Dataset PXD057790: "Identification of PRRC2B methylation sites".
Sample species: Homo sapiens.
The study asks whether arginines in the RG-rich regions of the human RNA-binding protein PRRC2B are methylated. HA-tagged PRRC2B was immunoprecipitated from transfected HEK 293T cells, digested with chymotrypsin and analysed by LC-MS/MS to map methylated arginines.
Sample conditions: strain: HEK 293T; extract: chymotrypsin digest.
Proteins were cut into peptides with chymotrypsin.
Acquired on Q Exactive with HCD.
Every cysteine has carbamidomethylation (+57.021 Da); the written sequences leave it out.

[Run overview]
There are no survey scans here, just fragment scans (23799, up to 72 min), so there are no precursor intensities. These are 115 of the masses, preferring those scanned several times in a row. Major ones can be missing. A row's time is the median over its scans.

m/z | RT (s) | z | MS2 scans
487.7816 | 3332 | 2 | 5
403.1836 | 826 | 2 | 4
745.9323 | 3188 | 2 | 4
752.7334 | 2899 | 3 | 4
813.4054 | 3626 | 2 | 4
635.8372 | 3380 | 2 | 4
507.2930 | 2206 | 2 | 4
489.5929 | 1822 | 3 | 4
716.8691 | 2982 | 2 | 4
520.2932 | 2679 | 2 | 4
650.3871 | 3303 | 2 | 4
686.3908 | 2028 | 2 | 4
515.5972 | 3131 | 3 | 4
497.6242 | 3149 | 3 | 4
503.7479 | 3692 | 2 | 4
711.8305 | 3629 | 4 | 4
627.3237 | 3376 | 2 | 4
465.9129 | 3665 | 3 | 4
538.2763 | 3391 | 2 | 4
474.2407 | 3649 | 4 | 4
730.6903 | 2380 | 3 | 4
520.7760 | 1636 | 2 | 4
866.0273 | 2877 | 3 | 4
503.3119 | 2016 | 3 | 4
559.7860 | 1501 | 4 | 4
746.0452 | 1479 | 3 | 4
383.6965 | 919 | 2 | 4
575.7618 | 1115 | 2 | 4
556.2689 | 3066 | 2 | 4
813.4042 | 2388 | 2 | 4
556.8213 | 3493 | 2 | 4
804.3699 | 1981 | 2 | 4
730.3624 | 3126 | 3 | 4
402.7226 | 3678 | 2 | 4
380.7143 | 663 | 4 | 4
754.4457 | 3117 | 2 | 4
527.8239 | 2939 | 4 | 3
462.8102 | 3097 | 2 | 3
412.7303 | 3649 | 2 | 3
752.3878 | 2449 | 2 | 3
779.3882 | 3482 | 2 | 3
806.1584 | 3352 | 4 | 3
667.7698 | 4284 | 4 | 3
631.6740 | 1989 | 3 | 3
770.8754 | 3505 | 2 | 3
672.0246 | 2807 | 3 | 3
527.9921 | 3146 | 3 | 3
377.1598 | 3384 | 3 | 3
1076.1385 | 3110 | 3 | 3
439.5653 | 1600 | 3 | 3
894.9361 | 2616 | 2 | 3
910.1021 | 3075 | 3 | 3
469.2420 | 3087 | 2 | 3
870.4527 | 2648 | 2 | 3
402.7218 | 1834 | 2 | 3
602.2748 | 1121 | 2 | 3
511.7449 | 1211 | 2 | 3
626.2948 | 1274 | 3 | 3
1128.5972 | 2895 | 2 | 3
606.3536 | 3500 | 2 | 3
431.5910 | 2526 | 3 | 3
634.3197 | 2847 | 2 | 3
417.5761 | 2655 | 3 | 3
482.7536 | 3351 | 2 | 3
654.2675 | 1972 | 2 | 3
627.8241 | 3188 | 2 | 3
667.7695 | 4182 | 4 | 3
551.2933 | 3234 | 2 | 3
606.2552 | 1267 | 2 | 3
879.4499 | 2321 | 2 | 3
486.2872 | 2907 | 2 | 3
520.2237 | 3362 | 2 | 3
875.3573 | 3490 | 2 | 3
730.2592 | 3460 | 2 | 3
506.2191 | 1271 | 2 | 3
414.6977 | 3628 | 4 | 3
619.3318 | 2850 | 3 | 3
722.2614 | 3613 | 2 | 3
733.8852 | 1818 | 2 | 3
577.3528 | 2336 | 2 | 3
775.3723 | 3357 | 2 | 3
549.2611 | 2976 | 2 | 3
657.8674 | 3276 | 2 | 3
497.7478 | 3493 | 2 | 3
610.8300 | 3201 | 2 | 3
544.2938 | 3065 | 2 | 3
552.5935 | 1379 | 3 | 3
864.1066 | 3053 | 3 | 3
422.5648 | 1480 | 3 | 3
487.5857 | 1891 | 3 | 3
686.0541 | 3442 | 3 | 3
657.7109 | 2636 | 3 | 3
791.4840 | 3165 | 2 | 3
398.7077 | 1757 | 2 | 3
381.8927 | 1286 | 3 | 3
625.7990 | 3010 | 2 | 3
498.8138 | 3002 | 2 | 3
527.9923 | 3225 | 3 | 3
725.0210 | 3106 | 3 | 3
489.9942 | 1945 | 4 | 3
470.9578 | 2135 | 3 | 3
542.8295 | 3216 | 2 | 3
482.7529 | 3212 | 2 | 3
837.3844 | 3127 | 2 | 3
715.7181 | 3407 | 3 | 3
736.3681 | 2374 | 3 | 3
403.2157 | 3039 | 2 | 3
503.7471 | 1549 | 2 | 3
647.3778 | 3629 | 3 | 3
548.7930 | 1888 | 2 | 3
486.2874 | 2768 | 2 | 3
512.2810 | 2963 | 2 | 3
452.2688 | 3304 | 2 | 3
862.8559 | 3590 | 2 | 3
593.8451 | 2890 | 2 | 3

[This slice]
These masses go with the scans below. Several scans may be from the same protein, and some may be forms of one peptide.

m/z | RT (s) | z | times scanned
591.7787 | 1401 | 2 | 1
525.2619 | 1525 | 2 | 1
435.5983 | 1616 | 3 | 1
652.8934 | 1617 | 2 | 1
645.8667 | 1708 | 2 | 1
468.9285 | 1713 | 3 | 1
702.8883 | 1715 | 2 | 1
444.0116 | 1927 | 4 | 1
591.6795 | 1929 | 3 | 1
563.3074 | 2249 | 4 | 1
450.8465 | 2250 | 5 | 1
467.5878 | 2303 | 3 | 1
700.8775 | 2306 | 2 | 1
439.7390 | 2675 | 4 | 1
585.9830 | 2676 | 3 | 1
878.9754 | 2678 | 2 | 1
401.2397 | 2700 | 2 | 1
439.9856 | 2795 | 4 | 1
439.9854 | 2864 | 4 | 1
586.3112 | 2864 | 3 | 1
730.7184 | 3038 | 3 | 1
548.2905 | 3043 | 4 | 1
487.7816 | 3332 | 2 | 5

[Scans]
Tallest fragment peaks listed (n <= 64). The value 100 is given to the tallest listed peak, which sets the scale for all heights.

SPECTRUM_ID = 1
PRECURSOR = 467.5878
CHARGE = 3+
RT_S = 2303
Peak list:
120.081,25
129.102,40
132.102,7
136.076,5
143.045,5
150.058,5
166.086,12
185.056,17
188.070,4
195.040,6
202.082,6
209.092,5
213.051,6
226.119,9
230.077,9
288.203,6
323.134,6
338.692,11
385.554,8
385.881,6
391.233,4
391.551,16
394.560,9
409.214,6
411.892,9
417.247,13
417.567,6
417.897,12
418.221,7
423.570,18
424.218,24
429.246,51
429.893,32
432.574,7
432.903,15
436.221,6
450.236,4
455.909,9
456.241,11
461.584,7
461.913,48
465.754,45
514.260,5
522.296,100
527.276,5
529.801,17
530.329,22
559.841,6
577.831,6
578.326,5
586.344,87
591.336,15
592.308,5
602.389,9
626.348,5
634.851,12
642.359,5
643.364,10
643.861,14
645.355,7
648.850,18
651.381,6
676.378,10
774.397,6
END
Marked peaks: 132.102 (y1), 288.203 (y2), 417.247 (y3), 530.329 (y4), 645.355 (y5), 774.397 (y6), 465.754 (y7++), 522.296 (y8++), 586.344 (y9++), 391.233 (y9+++), 643.364 (y10++), 429.246 (y10+++), 230.077 (b2), 436.221 (b7++), 577.831 (y9-NH3++), 634.851 (y10-NH3++), 213.051 (b2-NH3), 202.082 (a2), 461.584 (p-H2O+++), 461.913 (p-NH3+++), 514.260 (int LRED), 643.861 (y10++ iso1)
Peptide matches:
- DNKLREDLERL (99%)

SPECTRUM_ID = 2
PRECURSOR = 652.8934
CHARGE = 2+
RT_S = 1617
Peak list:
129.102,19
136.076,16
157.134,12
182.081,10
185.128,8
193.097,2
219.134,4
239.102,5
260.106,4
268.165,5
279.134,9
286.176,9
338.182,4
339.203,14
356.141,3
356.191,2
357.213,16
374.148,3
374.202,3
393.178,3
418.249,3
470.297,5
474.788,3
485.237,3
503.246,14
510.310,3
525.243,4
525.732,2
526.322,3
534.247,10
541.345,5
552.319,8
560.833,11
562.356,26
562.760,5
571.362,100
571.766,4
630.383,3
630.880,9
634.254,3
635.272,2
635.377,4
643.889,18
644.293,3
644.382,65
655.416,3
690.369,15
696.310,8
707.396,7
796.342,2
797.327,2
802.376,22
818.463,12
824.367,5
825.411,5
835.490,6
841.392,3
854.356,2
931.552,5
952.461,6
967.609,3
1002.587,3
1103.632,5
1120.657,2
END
Marked peaks: 182.081 (y1), 338.182 (y2), 707.396 (y6), 835.490 (y7), 418.249 (y7++), 474.788 (y8++), 510.310 (y9++), 1120.657 (y10), 560.833 (y10++), 185.128 (b2), 286.176 (b3), 357.213 (b4), 470.297 (b5), 655.416 (b7), 967.609 (b10), 562.356 (b11++), 690.369 (y6-NH3), 818.463 (y7-NH3), 931.552 (y8-NH3), 1002.587 (y9-NH3), 1103.632 (y10-NH3), 552.319 (y10-NH3++), 268.165 (b3-H2O), 339.203 (b4-H2O), 157.134 (a2), 643.889 (p-H2O++), 644.382 (p-NH3++), 136.076 (imm Y)
Peptide matches:
- AITAIKGVGRRY (99%)

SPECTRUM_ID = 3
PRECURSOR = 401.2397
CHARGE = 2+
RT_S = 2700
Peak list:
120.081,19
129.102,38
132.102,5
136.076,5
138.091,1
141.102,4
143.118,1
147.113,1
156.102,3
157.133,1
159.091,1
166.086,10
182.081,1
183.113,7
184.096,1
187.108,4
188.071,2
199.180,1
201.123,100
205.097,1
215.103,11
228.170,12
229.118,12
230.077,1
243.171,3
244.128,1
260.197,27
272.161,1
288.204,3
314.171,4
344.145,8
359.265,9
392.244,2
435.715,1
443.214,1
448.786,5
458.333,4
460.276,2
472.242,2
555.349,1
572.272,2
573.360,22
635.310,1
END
Marked peaks: 147.113 (y1), 260.197 (y2), 359.265 (y3), 458.333 (y4), 573.360 (y5), 229.118 (b2), 344.145 (b3), 443.214 (b4), 129.102 (y1-H2O), 243.171 (y2-NH3), 555.349 (y5-H2O), 201.123 (a2), 187.108 (int DV-CO), 215.103 (int DV), 314.171 (int DVV)
Peptide matches:
- DLDVVLK (50%)
- DLDVVKL (40%)
The fragments do not clearly separate these candidates.

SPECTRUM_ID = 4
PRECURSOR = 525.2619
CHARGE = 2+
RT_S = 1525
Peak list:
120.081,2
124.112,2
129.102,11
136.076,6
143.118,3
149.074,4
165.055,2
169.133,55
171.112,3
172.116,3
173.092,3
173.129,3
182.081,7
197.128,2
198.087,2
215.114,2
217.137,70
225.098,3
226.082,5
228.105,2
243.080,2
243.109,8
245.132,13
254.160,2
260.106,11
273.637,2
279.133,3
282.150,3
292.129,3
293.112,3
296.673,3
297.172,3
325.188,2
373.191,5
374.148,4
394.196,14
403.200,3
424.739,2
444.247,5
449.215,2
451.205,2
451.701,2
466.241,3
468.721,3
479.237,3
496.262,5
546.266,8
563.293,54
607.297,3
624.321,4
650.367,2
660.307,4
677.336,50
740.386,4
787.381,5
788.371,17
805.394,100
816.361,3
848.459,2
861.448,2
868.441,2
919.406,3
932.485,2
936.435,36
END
Marked peaks: 182.081 (y1), 466.241 (y3), 563.293 (y4), 282.150 (y4++), 677.336 (y5), 805.394 (y6), 403.200 (y6++), 936.435 (y7), 468.721 (y7++), 245.132 (b2), 373.191 (b3), 740.386 (b6), 868.441 (b7), 292.129 (y2-H2O), 293.112 (y2-NH3), 449.215 (y3-NH3), 546.266 (y4-NH3), 273.637 (y4-NH3++), 660.307 (y5-NH3), 788.371 (y6-NH3), 919.406 (y7-NH3), 217.137 (a2), 215.114 (int QN-CO), 243.109 (int QN), 254.160 (int PR), 260.106 (int MQ), 374.148 (int MQN), 496.262 (int QNPR), 136.076 (imm Y)
Peptide matches:
- IMQNPRQY (99%)

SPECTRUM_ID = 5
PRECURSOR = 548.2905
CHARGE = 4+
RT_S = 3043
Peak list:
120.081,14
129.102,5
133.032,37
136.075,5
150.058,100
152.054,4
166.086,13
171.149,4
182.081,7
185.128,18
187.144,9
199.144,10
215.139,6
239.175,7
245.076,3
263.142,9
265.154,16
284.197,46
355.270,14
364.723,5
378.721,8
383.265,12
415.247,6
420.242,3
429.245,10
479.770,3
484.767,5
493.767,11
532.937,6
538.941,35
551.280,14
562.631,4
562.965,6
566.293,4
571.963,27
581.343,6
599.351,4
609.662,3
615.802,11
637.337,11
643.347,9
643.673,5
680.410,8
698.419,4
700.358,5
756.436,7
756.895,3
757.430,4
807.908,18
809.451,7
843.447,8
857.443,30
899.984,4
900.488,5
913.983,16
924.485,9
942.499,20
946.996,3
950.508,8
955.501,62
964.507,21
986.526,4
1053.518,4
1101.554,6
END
Marked peaks: 150.058 (y1), 263.142 (y2), 643.347 (b6), 756.436 (b7), 378.721 (b7++), 429.245 (b8++), 986.526 (b9), 493.767 (b9++), 1101.554 (b10), 551.280 (b10++), 615.802 (b11++), 807.908 (b14++), 538.941 (b14+++), 857.443 (b15++), 571.963 (b15+++), 913.983 (b16++), 609.662 (b16+++), 964.507 (b17++), 420.242 (b8-H2O++), 484.767 (b9-H2O++), 955.501 (b17-H2O++), 187.144 (int LT-CO), 215.139 (int LT), 245.076 (int ED)
Peptide matches:
- TKRAGELTEDEVERVITIM (99%)

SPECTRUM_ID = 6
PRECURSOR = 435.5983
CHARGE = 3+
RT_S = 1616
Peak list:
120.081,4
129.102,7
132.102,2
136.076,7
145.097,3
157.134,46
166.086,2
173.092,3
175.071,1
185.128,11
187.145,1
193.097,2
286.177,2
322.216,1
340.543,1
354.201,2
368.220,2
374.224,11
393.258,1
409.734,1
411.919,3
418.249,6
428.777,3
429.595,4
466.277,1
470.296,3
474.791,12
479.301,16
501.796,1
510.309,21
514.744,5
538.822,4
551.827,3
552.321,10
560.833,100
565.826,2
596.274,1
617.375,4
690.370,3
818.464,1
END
Same neutral mass as scan 2, in a different charge state and at about the same time. Recurring here: that scan's b2, b3, b5, y7++, y8++, y9++ and y10++.
Marked peaks: 354.201 (y6++), 418.249 (y7++), 474.791 (y8++), 510.309 (y9++), 340.543 (y9+++), 560.833 (y10++), 374.224 (y10+++), 617.375 (y11++), 411.919 (y11+++), 185.128 (b2), 286.177 (b3), 470.296 (b5), 690.370 (y6-NH3), 818.464 (y7-NH3), 409.734 (y7-NH3++), 466.277 (y8-NH3++), 501.796 (y9-NH3++), 551.827 (y10-H2O++), 552.321 (y10-NH3++), 157.134 (a2), 429.595 (p-H2O+++), 145.097 (int TA-CO), 173.092 (int TA), 136.076 (imm Y)
Peptide matches:
- AITAIKGVGRRY (99%)

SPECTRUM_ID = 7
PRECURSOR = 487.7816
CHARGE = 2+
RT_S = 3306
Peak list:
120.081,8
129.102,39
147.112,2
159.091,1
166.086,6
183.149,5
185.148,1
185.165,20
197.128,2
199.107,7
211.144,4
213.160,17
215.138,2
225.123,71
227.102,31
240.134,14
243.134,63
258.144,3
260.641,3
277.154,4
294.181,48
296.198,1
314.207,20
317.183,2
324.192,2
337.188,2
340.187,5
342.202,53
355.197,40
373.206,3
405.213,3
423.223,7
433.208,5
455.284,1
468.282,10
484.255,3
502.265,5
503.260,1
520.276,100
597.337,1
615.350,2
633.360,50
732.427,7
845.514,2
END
Marked peaks: 166.086 (y1), 294.181 (y2), 423.223 (y3), 520.276 (y4), 260.641 (y4++), 633.360 (y5), 317.183 (y5++), 732.427 (y6), 845.514 (y7), 243.134 (b2), 342.202 (b3), 455.284 (b4), 277.154 (y2-NH3), 405.213 (y3-H2O), 502.265 (y4-H2O), 615.350 (y5-H2O), 225.123 (b2-H2O), 324.192 (b3-H2O), 215.138 (a2), 314.207 (a3), 183.149 (int IP-CO), 185.165 (int LV-CO), 199.107 (int PE-CO), 211.144 (int IP), 213.160 (int LV), 227.102 (int PE), 240.134 (int EK-H2O), 258.144 (int EK), 337.188 (int PEK-H2O), 340.187 (int IPE), 355.197 (int PEK), 468.282 (int IPEK), 120.081 (imm F)
Peptide matches:
- (ac)-SLVIPEKF (99%)

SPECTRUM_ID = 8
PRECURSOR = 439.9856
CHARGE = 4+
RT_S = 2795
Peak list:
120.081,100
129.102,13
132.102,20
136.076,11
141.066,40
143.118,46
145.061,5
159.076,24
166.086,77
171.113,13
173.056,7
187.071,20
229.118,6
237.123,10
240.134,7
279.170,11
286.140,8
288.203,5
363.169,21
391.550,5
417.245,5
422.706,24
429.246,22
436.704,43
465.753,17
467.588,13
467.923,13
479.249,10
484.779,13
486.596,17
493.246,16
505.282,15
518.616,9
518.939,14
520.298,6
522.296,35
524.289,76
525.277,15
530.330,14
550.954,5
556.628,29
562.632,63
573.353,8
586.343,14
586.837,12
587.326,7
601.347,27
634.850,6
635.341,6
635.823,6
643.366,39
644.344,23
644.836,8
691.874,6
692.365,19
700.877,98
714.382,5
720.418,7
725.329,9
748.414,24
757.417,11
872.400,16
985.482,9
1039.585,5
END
Compared with scan 1, the neutral mass is about 356.17 Da heavier. The peaks in common include that scan's y2, y3, y4, y7++, y8++, y9++, y10++ and y10+++.
Marked peaks: 132.102 (y1), 288.203 (y2), 417.245 (y3), 530.330 (y4), 465.753 (y7++), 522.296 (y8++), 586.343 (y9++), 643.366 (y10++), 429.246 (y10+++), 700.877 (y11++), 467.588 (y11+++), 757.417 (y12++), 505.282 (y12+++), 524.289 (y13+++), 562.632 (y14+++), 187.071 (b2), 634.850 (y10-NH3++), 691.874 (y11-H2O++), 692.365 (y11-NH3++), 748.414 (y12-H2O++), 159.076 (a2), 143.118 (int GL-CO), 145.061 (int N(deam)G-CO), 171.113 (int GL), 173.056 (int N(deam)G), 229.118 (int LD), 286.140 (int N(deam)GL), 467.923 (y11+++ iso1)
Peptide matches:
- AN(deam)GLDNKLREDLERL (98%)

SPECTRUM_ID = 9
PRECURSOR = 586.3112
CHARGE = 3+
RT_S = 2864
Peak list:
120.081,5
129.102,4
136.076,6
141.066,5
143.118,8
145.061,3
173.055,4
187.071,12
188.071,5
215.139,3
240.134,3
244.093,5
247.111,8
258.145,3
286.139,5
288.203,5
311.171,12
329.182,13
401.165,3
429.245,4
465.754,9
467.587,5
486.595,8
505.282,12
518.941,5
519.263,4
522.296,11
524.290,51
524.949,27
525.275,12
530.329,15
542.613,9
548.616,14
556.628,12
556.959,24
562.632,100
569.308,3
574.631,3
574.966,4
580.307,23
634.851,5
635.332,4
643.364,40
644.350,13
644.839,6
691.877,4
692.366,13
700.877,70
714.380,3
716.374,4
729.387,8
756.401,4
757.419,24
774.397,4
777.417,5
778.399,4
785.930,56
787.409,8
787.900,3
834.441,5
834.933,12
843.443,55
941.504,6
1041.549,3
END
The same neutral mass as scan 8, in a different charge state. Recurring here: that scan's y7++, y8++, y10++, y11++, y12++, y12+++, y13+++ and y14+++.
Marked peaks: 288.203 (y2), 530.329 (y4), 774.397 (y6), 465.754 (y7++), 522.296 (y8++), 643.364 (y10++), 700.877 (y11++), 757.419 (y12++), 505.282 (y12+++), 785.930 (y13++), 524.290 (y13+++), 843.443 (y14++), 562.632 (y14+++), 187.071 (b2), 244.093 (b3), 634.851 (y10-NH3++), 691.877 (y11-H2O++), 692.366 (y11-NH3++), 777.417 (y13-NH3++), 834.441 (y14-H2O++), 834.933 (y14-NH3++), 580.307 (p-H2O+++), 145.061 (int N(deam)G-CO), 173.055 (int N(deam)G), 286.139 (int N(deam)GL), 401.165 (int N(deam)GLD)
Peptide matches:
- AN(deam)GLDNKLREDLERL (99%)

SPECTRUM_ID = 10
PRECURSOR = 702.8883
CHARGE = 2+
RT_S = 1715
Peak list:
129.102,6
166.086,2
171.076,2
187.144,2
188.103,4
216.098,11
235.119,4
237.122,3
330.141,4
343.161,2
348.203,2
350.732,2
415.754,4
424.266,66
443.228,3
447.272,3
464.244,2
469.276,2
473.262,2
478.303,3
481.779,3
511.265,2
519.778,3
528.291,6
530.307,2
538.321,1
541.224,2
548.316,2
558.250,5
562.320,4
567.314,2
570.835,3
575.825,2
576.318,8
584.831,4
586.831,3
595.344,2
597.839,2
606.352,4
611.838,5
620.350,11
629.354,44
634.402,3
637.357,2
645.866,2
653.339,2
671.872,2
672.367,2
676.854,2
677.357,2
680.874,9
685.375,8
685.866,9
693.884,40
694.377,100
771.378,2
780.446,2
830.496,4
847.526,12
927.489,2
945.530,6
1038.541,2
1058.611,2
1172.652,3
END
Marked peaks: 166.086 (y1), 237.122 (y2), 478.303 (y4), 634.402 (y5), 847.526 (y7), 424.266 (y7++), 481.779 (y8++), 538.321 (y9++), 595.344 (y10++), 645.866 (y11++), 216.098 (b2), 330.141 (b3), 443.228 (b4), 558.250 (b5), 771.378 (b7), 464.244 (b8++), 528.291 (b9++), 584.831 (b10++), 620.350 (b11++), 830.496 (y7-NH3), 415.754 (y7-NH3++), 945.530 (y8-NH3), 473.262 (y8-NH3++), 1058.611 (y9-NH3), 1172.652 (y10-NH3), 586.831 (y10-NH3++), 637.357 (y11-NH3++), 541.224 (b5-NH3), 1038.541 (b9-NH3), 519.778 (b9-NH3++), 575.825 (b10-H2O++), 576.318 (b10-NH3++), 611.838 (b11-NH3++), 188.103 (a2), 693.884 (p-H2O++), 694.377 (p-NH3++), 343.161 (int NID)
Peptide matches:
- NTNIDGRRKIAF (99%)

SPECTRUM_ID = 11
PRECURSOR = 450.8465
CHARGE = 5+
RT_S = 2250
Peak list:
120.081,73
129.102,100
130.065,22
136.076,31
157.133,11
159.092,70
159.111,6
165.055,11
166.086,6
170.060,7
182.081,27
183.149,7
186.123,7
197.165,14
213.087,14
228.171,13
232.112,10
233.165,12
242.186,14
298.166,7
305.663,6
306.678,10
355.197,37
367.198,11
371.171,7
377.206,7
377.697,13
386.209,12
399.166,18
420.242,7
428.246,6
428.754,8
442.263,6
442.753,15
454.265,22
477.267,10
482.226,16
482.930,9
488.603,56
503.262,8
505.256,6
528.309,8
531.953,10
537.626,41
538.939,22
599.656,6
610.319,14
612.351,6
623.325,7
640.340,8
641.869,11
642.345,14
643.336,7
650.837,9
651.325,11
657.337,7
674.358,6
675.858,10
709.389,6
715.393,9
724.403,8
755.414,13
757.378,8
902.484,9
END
Marked peaks: 182.081 (y1), 367.198 (y3), 482.226 (y4), 610.319 (y5), 305.663 (y5++), 709.389 (y6), 355.197 (y6++), 675.858 (y11++), 488.603 (y12+++), 537.626 (y13+++), 599.656 (y14+++), 242.186 (b2), 454.265 (b4), 640.340 (b5), 612.351 (a5), 186.123 (int GK), 213.087 (int PD), 228.171 (int VK), 399.166 (int PDW), 120.081 (imm F), 136.076 (imm Y), 159.092 (imm W)
Peptide matches:
- KIPDWFLNRQKDVKDGKY (99%)

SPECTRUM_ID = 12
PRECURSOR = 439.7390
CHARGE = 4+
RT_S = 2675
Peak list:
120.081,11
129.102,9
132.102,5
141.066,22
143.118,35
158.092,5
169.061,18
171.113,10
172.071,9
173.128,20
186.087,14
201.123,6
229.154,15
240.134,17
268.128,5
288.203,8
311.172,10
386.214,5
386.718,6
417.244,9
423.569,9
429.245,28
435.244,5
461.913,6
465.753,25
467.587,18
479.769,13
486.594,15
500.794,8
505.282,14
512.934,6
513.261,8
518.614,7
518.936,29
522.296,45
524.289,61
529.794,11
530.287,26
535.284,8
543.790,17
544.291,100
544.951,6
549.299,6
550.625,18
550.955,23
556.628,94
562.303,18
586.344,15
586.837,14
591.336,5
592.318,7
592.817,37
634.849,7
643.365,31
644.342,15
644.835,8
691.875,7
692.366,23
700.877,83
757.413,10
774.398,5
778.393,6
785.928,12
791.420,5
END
Compared with scan 9, this peptide measures about 0.98 Da lighter. Shared peaks include that scan's y7++, y8++, y10++, y11++, y12++, y12+++, y13++ and y13+++. Moved by the same mass, divided by the ion's charge: scan 9's b2 to 186.087, y14+++ to 562.303.
Marked peaks: 132.102 (y1), 288.203 (y2), 417.244 (y3), 774.398 (y6), 465.753 (y7++), 522.296 (y8++), 586.344 (y9++), 643.365 (y10++), 429.245 (y10+++), 700.877 (y11++), 467.587 (y11+++), 757.413 (y12++), 505.282 (y12+++), 785.928 (y13++), 524.289 (y13+++), 562.303 (y14+++), 186.087 (b2), 634.849 (y10-NH3++), 691.875 (y11-H2O++), 692.366 (y11-NH3++), 169.061 (b2-NH3), 158.092 (a2), 143.118 (int GL-CO), 171.113 (int GL), 172.071 (int NG)
Peptide matches:
- ANGLDNKLREDLERL (99%)

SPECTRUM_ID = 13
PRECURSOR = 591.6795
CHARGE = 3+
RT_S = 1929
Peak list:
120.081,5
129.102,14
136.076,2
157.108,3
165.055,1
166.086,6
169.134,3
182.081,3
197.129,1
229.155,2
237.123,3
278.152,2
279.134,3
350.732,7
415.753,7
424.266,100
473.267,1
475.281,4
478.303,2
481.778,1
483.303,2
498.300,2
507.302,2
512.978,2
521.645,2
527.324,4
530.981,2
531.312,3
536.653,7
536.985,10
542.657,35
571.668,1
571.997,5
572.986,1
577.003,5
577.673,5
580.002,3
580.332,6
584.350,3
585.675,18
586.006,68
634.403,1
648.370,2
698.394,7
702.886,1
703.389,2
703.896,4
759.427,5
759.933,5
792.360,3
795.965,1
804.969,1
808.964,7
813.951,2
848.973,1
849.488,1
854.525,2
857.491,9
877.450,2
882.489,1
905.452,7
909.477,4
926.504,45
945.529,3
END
Compared with scan 10, the neutral mass is about 368.25 Da heavier. Shared peaks include that scan's y1, y2, y4, y5, y7++ and y8++. Shifted by that mass, divided by the ion's charge: that scan's b2 to 584.350 (b5 here), b3 to 698.394 (b6 here), b5 to 926.504 (b8 here), b8++ to 648.370 (b11++ here).
Marked peaks: 166.086 (y1), 237.123 (y2), 478.303 (y4), 634.403 (y5), 424.266 (y7++), 481.778 (y8++), 702.886 (y12++), 759.427 (y13++), 808.964 (y14++), 483.303 (b4), 584.350 (b5), 698.394 (b6), 926.504 (b8), 648.370 (b11++), 415.753 (y7-NH3++), 945.529 (y8-NH3), 473.267 (y8-NH3++), 120.081 (b2-NH3++), 909.477 (b8-NH3), 703.896 (b12-NH3++), 795.965 (b14-NH3++), 585.675 (p-H2O+++), 586.006 (p-NH3+++), 703.389 (y12++ iso1), 759.933 (y13++ iso1)
Peptide matches:
- RVLNTNIDGRRKIAF (99%)

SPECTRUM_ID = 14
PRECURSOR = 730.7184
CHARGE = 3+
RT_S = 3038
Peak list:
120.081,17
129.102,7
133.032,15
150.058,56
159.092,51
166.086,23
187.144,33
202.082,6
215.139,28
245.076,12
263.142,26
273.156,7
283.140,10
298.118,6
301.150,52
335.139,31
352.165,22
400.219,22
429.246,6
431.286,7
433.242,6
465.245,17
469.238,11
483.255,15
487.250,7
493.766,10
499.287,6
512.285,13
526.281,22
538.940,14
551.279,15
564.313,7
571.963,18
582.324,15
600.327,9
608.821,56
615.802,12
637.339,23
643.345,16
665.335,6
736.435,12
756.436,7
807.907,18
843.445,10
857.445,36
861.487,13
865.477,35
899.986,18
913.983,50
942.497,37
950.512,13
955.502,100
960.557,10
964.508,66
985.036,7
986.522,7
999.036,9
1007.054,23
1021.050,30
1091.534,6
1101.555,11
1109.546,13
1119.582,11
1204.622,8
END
The same neutral mass as scan 5, in a different charge state and at about the same time. Recurring here: that scan's b10++, b11++, b14++, b15++, b16++, b17++, y1 and y2.
Marked peaks: 150.058 (y1), 263.142 (y2), 861.487 (y7), 960.557 (y8), 1204.622 (y10), 756.436 (b7), 429.246 (b8++), 986.522 (b9), 493.766 (b9++), 1101.555 (b10), 551.279 (b10++), 615.802 (b11++), 665.335 (b12++), 807.907 (b14++), 857.445 (b15++), 913.983 (b16++), 964.508 (b17++), 1021.050 (b18++), 955.502 (b17-H2O++)
Peptide matches:
- TKRAGELTEDEVERVITIM (99%)

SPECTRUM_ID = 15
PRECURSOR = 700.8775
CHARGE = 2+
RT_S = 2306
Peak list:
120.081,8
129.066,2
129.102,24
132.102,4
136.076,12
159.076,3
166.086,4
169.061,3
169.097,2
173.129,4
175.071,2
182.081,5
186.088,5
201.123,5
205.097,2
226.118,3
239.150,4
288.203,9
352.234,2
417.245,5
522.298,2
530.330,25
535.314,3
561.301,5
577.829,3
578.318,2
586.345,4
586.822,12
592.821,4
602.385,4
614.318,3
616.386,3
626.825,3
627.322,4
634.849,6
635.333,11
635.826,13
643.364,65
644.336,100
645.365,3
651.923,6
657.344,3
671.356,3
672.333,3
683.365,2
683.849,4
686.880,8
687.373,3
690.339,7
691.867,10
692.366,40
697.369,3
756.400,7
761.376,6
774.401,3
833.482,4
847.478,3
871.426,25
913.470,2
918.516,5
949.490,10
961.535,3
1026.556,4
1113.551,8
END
The same neutral mass as scan 1, in a different charge state and at about the same time. Recurring here: scan 1's y1, y2, y3, y4, y6, y8++, y9++ and y10++.
Marked peaks: 132.102 (y1), 288.203 (y2), 417.245 (y3), 530.330 (y4), 774.401 (y6), 522.298 (y8++), 586.345 (y9++), 643.364 (y10++), 756.400 (b6), 871.426 (b7), 1113.551 (b9), 635.333 (b10++), 913.470 (y7-NH3), 1026.556 (y8-NH3), 577.829 (y9-NH3++), 634.849 (y10-NH3++), 691.867 (p-H2O++), 692.366 (p-NH3++)
Peptide matches:
- DNKLREDLERL (99%)

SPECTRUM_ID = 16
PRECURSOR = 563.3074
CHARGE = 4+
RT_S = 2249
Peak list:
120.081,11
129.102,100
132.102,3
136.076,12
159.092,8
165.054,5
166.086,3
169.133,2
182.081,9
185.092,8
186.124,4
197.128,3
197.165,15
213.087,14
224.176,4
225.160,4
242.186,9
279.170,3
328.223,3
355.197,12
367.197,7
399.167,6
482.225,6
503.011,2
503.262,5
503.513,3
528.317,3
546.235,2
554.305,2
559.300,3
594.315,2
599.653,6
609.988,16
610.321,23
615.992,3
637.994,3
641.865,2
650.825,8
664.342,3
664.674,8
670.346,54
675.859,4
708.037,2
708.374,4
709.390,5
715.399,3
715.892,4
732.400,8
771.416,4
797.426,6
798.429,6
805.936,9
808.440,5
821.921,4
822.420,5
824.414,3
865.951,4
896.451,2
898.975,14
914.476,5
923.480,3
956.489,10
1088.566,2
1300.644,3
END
Same neutral mass as scan 11, in a different charge state and at about the same time. Shared peaks include scan 11's y1, y3, y4, y5, y6, y6++, y11++ and y14+++.
Marked peaks: 182.081 (y1), 367.197 (y3), 482.225 (y4), 610.321 (y5), 709.390 (y6), 355.197 (y6++), 824.414 (y7), 675.859 (y11++), 732.400 (y12++), 805.936 (y13++), 898.975 (y14++), 599.653 (y14+++), 956.489 (y15++), 637.994 (y15+++), 670.346 (y16+++), 503.011 (y16++++), 708.037 (y17+++), 242.186 (b2), 771.416 (b12++), 797.426 (y13-NH3++), 224.176 (b2-H2O), 225.160 (b2-NH3), 185.092 (int PD-CO), 186.124 (int GK), 213.087 (int PD), 399.167 (int PDW), 546.235 (int PDWF), 120.081 (imm F), 136.076 (imm Y), 159.092 (imm W), 503.262 (y16++++ iso1), 503.513 (y16++++ iso2), 708.374 (y17+++ iso1)
Peptide matches:
- KIPDWFLNRQKDVKDGKY (99%)

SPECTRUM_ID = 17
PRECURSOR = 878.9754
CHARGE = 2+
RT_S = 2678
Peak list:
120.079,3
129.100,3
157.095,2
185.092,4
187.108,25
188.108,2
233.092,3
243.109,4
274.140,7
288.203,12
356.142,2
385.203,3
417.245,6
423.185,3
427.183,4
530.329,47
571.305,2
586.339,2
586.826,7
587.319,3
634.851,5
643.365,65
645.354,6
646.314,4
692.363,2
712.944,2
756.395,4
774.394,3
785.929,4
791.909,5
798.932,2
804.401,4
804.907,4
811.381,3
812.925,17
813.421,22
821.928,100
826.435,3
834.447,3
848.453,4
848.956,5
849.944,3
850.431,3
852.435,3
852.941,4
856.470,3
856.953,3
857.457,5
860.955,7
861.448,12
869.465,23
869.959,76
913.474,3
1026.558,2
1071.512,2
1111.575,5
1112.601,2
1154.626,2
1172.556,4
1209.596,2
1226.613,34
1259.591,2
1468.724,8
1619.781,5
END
Marked peaks: 288.203 (y2), 417.245 (y3), 530.329 (y4), 645.354 (y5), 774.394 (y6), 586.339 (y9++), 643.365 (y10++), 785.929 (y13++), 243.109 (b3), 826.435 (b8), 1111.575 (b10), 1226.613 (b11), 1468.724 (b13), 812.925 (b14++), 756.395 (y6-H2O), 913.474 (y7-NH3), 1026.558 (y8-NH3), 634.851 (y10-NH3++), 692.363 (y11-NH3++), 834.447 (y14-NH3++), 1209.596 (b11-NH3), 804.401 (b14-NH3++), 869.465 (p-H2O++), 869.959 (p-NH3++), 804.907 (b14-NH3++ iso1), 813.421 (b14++ iso1)
Peptide matches:
- ANGLDNKLREDLERL as its M+1 isotope (99%)

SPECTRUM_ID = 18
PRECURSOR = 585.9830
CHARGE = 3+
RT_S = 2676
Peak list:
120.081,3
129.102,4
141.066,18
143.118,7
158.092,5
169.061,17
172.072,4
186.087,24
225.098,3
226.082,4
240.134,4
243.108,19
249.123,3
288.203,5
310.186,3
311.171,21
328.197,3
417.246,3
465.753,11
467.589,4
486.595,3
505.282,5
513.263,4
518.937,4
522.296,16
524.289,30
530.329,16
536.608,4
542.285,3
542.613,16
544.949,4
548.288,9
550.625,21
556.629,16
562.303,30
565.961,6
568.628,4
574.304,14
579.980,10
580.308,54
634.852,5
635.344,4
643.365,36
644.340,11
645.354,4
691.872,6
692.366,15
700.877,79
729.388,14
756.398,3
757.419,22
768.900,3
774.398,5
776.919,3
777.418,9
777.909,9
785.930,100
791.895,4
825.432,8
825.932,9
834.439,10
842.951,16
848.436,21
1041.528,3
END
The same neutral mass as scan 12, at another charge and at about the same time. Shared peaks include that scan's y8++, y10++, y11++, y12++, y12+++, y13++, y13+++ and y14+++.
Marked peaks: 288.203 (y2), 417.246 (y3), 530.329 (y4), 645.354 (y5), 774.398 (y6), 465.753 (y7++), 522.296 (y8++), 643.365 (y10++), 700.877 (y11++), 757.419 (y12++), 505.282 (y12+++), 785.930 (y13++), 524.289 (y13+++), 842.951 (y14++), 562.303 (y14+++), 186.087 (b2), 243.108 (b3), 634.852 (y10-NH3++), 691.872 (y11-H2O++), 692.366 (y11-NH3++), 776.919 (y13-H2O++), 777.418 (y13-NH3++), 834.439 (y14-NH3++), 169.061 (b2-NH3), 225.098 (b3-H2O), 226.082 (b3-NH3), 158.092 (a2), 579.980 (p-H2O+++), 580.308 (p-NH3+++), 172.072 (int NG)
Peptide matches:
- ANGLDNKLREDLERL (99%)

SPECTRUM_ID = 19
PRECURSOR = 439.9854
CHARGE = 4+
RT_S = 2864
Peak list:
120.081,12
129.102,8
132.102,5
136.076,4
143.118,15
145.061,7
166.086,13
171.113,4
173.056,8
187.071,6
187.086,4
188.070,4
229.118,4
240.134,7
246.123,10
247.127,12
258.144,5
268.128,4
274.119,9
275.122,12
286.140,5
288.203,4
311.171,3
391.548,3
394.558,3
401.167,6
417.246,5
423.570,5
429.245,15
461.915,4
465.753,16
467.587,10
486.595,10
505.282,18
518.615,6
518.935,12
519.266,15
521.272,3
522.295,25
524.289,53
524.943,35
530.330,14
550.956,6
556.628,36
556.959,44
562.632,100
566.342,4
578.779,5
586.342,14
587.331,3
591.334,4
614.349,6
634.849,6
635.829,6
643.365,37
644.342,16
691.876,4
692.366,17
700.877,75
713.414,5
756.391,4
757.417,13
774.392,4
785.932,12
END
Same neutral mass as scan 9, at another charge and at about the same time. Shared peaks include scan 9's y8++, y10++, y11++, y12++, y12+++, y13++, y13+++ and y14+++.
Marked peaks: 132.102 (y1), 288.203 (y2), 417.246 (y3), 530.330 (y4), 774.392 (y6), 465.753 (y7++), 522.295 (y8++), 586.342 (y9++), 643.365 (y10++), 429.245 (y10+++), 700.877 (y11++), 467.587 (y11+++), 757.417 (y12++), 505.282 (y12+++), 785.932 (y13++), 524.289 (y13+++), 562.632 (y14+++), 187.071 (b2), 756.391 (y6-H2O), 634.849 (y10-NH3++), 691.876 (y11-H2O++), 692.366 (y11-NH3++), 143.118 (int GL-CO), 145.061 (int N(deam)G-CO), 171.113 (int GL), 173.056 (int N(deam)G), 229.118 (int LD), 286.140 (int N(deam)GL), 401.167 (int N(deam)GLD)
Peptide matches:
- AN(deam)GLDNKLREDLERL (98%)

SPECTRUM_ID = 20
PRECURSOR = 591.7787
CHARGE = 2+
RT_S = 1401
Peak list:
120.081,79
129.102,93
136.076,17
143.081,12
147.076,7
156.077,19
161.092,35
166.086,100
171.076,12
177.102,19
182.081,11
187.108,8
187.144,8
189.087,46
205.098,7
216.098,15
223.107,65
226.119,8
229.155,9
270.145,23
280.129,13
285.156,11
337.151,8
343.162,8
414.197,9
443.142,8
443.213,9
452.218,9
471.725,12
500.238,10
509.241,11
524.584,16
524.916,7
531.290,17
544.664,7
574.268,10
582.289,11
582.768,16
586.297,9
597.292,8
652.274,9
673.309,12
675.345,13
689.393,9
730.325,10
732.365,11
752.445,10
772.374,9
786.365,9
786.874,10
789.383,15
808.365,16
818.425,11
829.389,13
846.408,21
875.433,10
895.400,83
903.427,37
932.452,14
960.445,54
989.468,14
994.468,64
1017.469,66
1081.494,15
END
Marked peaks: 166.086 (y1), 223.107 (y2), 280.129 (y3), 337.151 (y4), 652.274 (y9), 808.365 (y10), 895.400 (y11), 994.468 (y12), 1081.494 (y13), 189.087 (b2), 531.290 (b5), 675.345 (b7), 732.365 (b8), 789.383 (b9), 846.408 (b10), 903.427 (b11), 452.218 (b11++), 960.445 (b12), 1017.469 (b13), 509.241 (b13++), 205.098 (y2-H2O), 171.076 (b2-H2O), 270.145 (b3-H2O), 829.389 (b10-NH3), 443.213 (b11-H2O++), 471.725 (b12-H2O++), 500.238 (b13-H2O++), 161.092 (a2), 875.433 (a11), 932.452 (a12), 582.768 (p-H2O++), 187.108 (int SV), 120.081 (imm F)
Peptide matches:
- TSVSRSGGGGGGGF (99%)

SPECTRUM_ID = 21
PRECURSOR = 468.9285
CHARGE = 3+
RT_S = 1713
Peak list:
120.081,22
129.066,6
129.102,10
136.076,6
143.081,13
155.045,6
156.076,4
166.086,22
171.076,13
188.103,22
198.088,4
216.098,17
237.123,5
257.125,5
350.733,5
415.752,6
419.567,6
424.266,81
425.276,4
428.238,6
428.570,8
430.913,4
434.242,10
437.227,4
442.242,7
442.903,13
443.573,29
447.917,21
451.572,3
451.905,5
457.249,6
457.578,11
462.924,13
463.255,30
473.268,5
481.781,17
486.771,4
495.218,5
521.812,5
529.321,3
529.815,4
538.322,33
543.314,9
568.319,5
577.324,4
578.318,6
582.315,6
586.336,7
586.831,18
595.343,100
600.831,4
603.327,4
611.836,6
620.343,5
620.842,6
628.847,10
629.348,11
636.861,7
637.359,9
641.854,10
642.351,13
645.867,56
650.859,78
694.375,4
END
Same neutral mass as scan 10, in a different charge state and at about the same time. Shared peaks include scan 10's b11++, y1, y2, y7++, y8++, y9++, y10++ and y11++.
Marked peaks: 166.086 (y1), 237.123 (y2), 424.266 (y7++), 481.781 (y8++), 538.322 (y9++), 595.343 (y10++), 645.867 (y11++), 430.913 (y11+++), 216.098 (b2), 620.343 (b11++), 415.752 (y7-NH3++), 473.268 (y8-NH3++), 529.321 (y9-H2O++), 586.336 (y10-H2O++), 586.831 (y10-NH3++), 636.861 (y11-H2O++), 637.359 (y11-NH3++), 198.088 (b2-H2O), 611.836 (b11-NH3++), 188.103 (a2), 462.924 (p-H2O+++), 463.255 (p-NH3+++), 442.242 (int IDGR), 120.081 (imm F), 620.842 (b11++ iso1)
Peptide matches:
- NTNIDGRRKIAF (99%)

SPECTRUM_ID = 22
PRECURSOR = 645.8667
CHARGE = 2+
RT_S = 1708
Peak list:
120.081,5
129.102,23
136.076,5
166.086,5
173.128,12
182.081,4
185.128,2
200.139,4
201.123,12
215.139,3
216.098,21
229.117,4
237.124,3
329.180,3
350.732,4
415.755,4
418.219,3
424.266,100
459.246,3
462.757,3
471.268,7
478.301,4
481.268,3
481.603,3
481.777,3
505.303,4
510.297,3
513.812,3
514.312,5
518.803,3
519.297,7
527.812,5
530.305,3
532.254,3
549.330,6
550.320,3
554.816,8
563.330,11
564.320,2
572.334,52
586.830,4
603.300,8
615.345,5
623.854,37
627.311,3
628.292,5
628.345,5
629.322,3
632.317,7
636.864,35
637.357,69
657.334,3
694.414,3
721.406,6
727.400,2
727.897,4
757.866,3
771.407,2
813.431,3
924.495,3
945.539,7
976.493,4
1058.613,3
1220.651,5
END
Against scan 10, the neutral mass is about 114.04 Da lighter. Shared peaks include scan 10's y1, y2, y4, y7++ and y8++. Shifted by that mass, divided by the ion's charge: scan 10's b3 to 216.098 (b2 here), b4 to 329.180 (b3 here), b7 to 657.334 (b6 here), b9++ to 471.268 (b8++ here), b10++ to 527.812 (b9++ here).
Marked peaks: 166.086 (y1), 237.124 (y2), 478.301 (y4), 424.266 (y7++), 481.777 (y8++), 216.098 (b2), 329.180 (b3), 657.334 (b6), 813.431 (b7), 471.268 (b8++), 527.812 (b9++), 563.330 (b10++), 415.755 (y7-NH3++), 945.539 (y8-NH3), 1058.613 (y9-NH3), 586.830 (y10-NH3++), 924.495 (b8-NH3), 462.757 (b8-NH3++), 518.803 (b9-H2O++), 519.297 (b9-NH3++), 554.816 (b10-NH3++), 636.864 (p-H2O++), 637.357 (p-NH3++), 185.128 (int IA), 201.123 (int ID-CO), 229.117 (int ID), 120.081 (imm F)
Peptide matches:
- TNIDGRRKIAF (99%)

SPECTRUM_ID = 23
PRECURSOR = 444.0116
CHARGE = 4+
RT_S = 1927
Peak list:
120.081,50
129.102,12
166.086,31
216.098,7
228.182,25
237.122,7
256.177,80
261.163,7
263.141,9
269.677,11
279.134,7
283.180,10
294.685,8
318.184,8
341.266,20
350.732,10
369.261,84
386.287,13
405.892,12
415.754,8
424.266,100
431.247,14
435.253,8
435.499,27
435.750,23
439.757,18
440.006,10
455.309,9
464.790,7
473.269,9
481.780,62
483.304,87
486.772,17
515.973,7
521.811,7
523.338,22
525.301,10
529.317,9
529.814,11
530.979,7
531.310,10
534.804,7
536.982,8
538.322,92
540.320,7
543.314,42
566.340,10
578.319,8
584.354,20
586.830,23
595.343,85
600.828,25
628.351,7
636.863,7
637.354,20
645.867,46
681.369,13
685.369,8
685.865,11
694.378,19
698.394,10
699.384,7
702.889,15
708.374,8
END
The same neutral mass as scan 13, at another charge and at about the same time. Shared peaks include scan 13's b4, b5, b6, y1, y2, y7++, y8++ and y12++.
Marked peaks: 166.086 (y1), 237.122 (y2), 424.266 (y7++), 283.180 (y7+++), 481.780 (y8++), 538.322 (y9++), 595.343 (y10++), 645.867 (y11++), 702.889 (y12++), 256.177 (b2), 369.261 (b3), 483.304 (b4), 584.354 (b5), 698.394 (b6), 415.754 (y7-NH3++), 473.269 (y8-NH3++), 529.317 (y9-H2O++), 529.814 (y9-NH3++), 586.830 (y10-NH3++), 636.863 (y11-H2O++), 637.354 (y11-NH3++), 694.378 (y12-NH3++), 120.081 (b2-NH3++), 566.340 (b5-H2O), 681.369 (b6-NH3), 228.182 (a2), 341.266 (a3), 455.309 (a4), 439.757 (p-NH3++++), 216.098 (int NT), 440.006 (p-NH3++++ iso1)
Peptide matches:
- RVLNTNIDGRRKIAF (99%)

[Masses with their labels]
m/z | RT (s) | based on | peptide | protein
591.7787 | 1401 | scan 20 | TSVSRSGGGGGGGF | KRT5 (or a close relative), a contaminant
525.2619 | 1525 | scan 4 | IMQNPRQY | RPS18
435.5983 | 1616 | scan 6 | AITAIKGVGRRY | RPS18
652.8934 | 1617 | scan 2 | AITAIKGVGRRY | RPS18
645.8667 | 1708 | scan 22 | TNIDGRRKIAF | RPS18
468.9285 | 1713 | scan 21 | NTNIDGRRKIAF | RPS18
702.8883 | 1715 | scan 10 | NTNIDGRRKIAF | RPS18
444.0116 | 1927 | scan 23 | RVLNTNIDGRRKIAF | RPS18
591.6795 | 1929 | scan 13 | RVLNTNIDGRRKIAF | RPS18
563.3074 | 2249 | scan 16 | KIPDWFLNRQKDVKDGKY | RPS18
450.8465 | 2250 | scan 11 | KIPDWFLNRQKDVKDGKY | RPS18
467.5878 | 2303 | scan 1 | DNKLREDLERL | RPS18
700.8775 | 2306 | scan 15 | DNKLREDLERL | RPS18
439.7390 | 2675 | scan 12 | ANGLDNKLREDLERL | RPS18
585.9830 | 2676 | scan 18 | ANGLDNKLREDLERL | RPS18
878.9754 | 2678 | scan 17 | ANGLDNKLREDLERL as its M+1 isotope | RPS18
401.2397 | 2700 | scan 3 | DLDVVLK (only a guess) | -
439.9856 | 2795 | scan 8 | AN(deam)GLDNKLREDLERL | RPS18
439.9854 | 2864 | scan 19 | AN(deam)GLDNKLREDLERL | RPS18
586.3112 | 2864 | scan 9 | AN(deam)GLDNKLREDLERL | RPS18
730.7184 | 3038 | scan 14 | TKRAGELTEDEVERVITIM | RPS18
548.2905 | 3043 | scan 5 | TKRAGELTEDEVERVITIM | RPS18
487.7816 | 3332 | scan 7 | (ac)-SLVIPEKF | RPS18

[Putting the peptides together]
- Scans 1, 2, 4, 5, 6, 7, 8, 9, 10, 11, 12, 13, 14, 15, 16, 17, 18, 19, 21, 22 and 23: 10 peptides of Small ribosomal subunit protein uS13 (RPS18, P62269). These scans cover residues 2-9, 14-40, 53-95 and 100-114 of its 152 residues.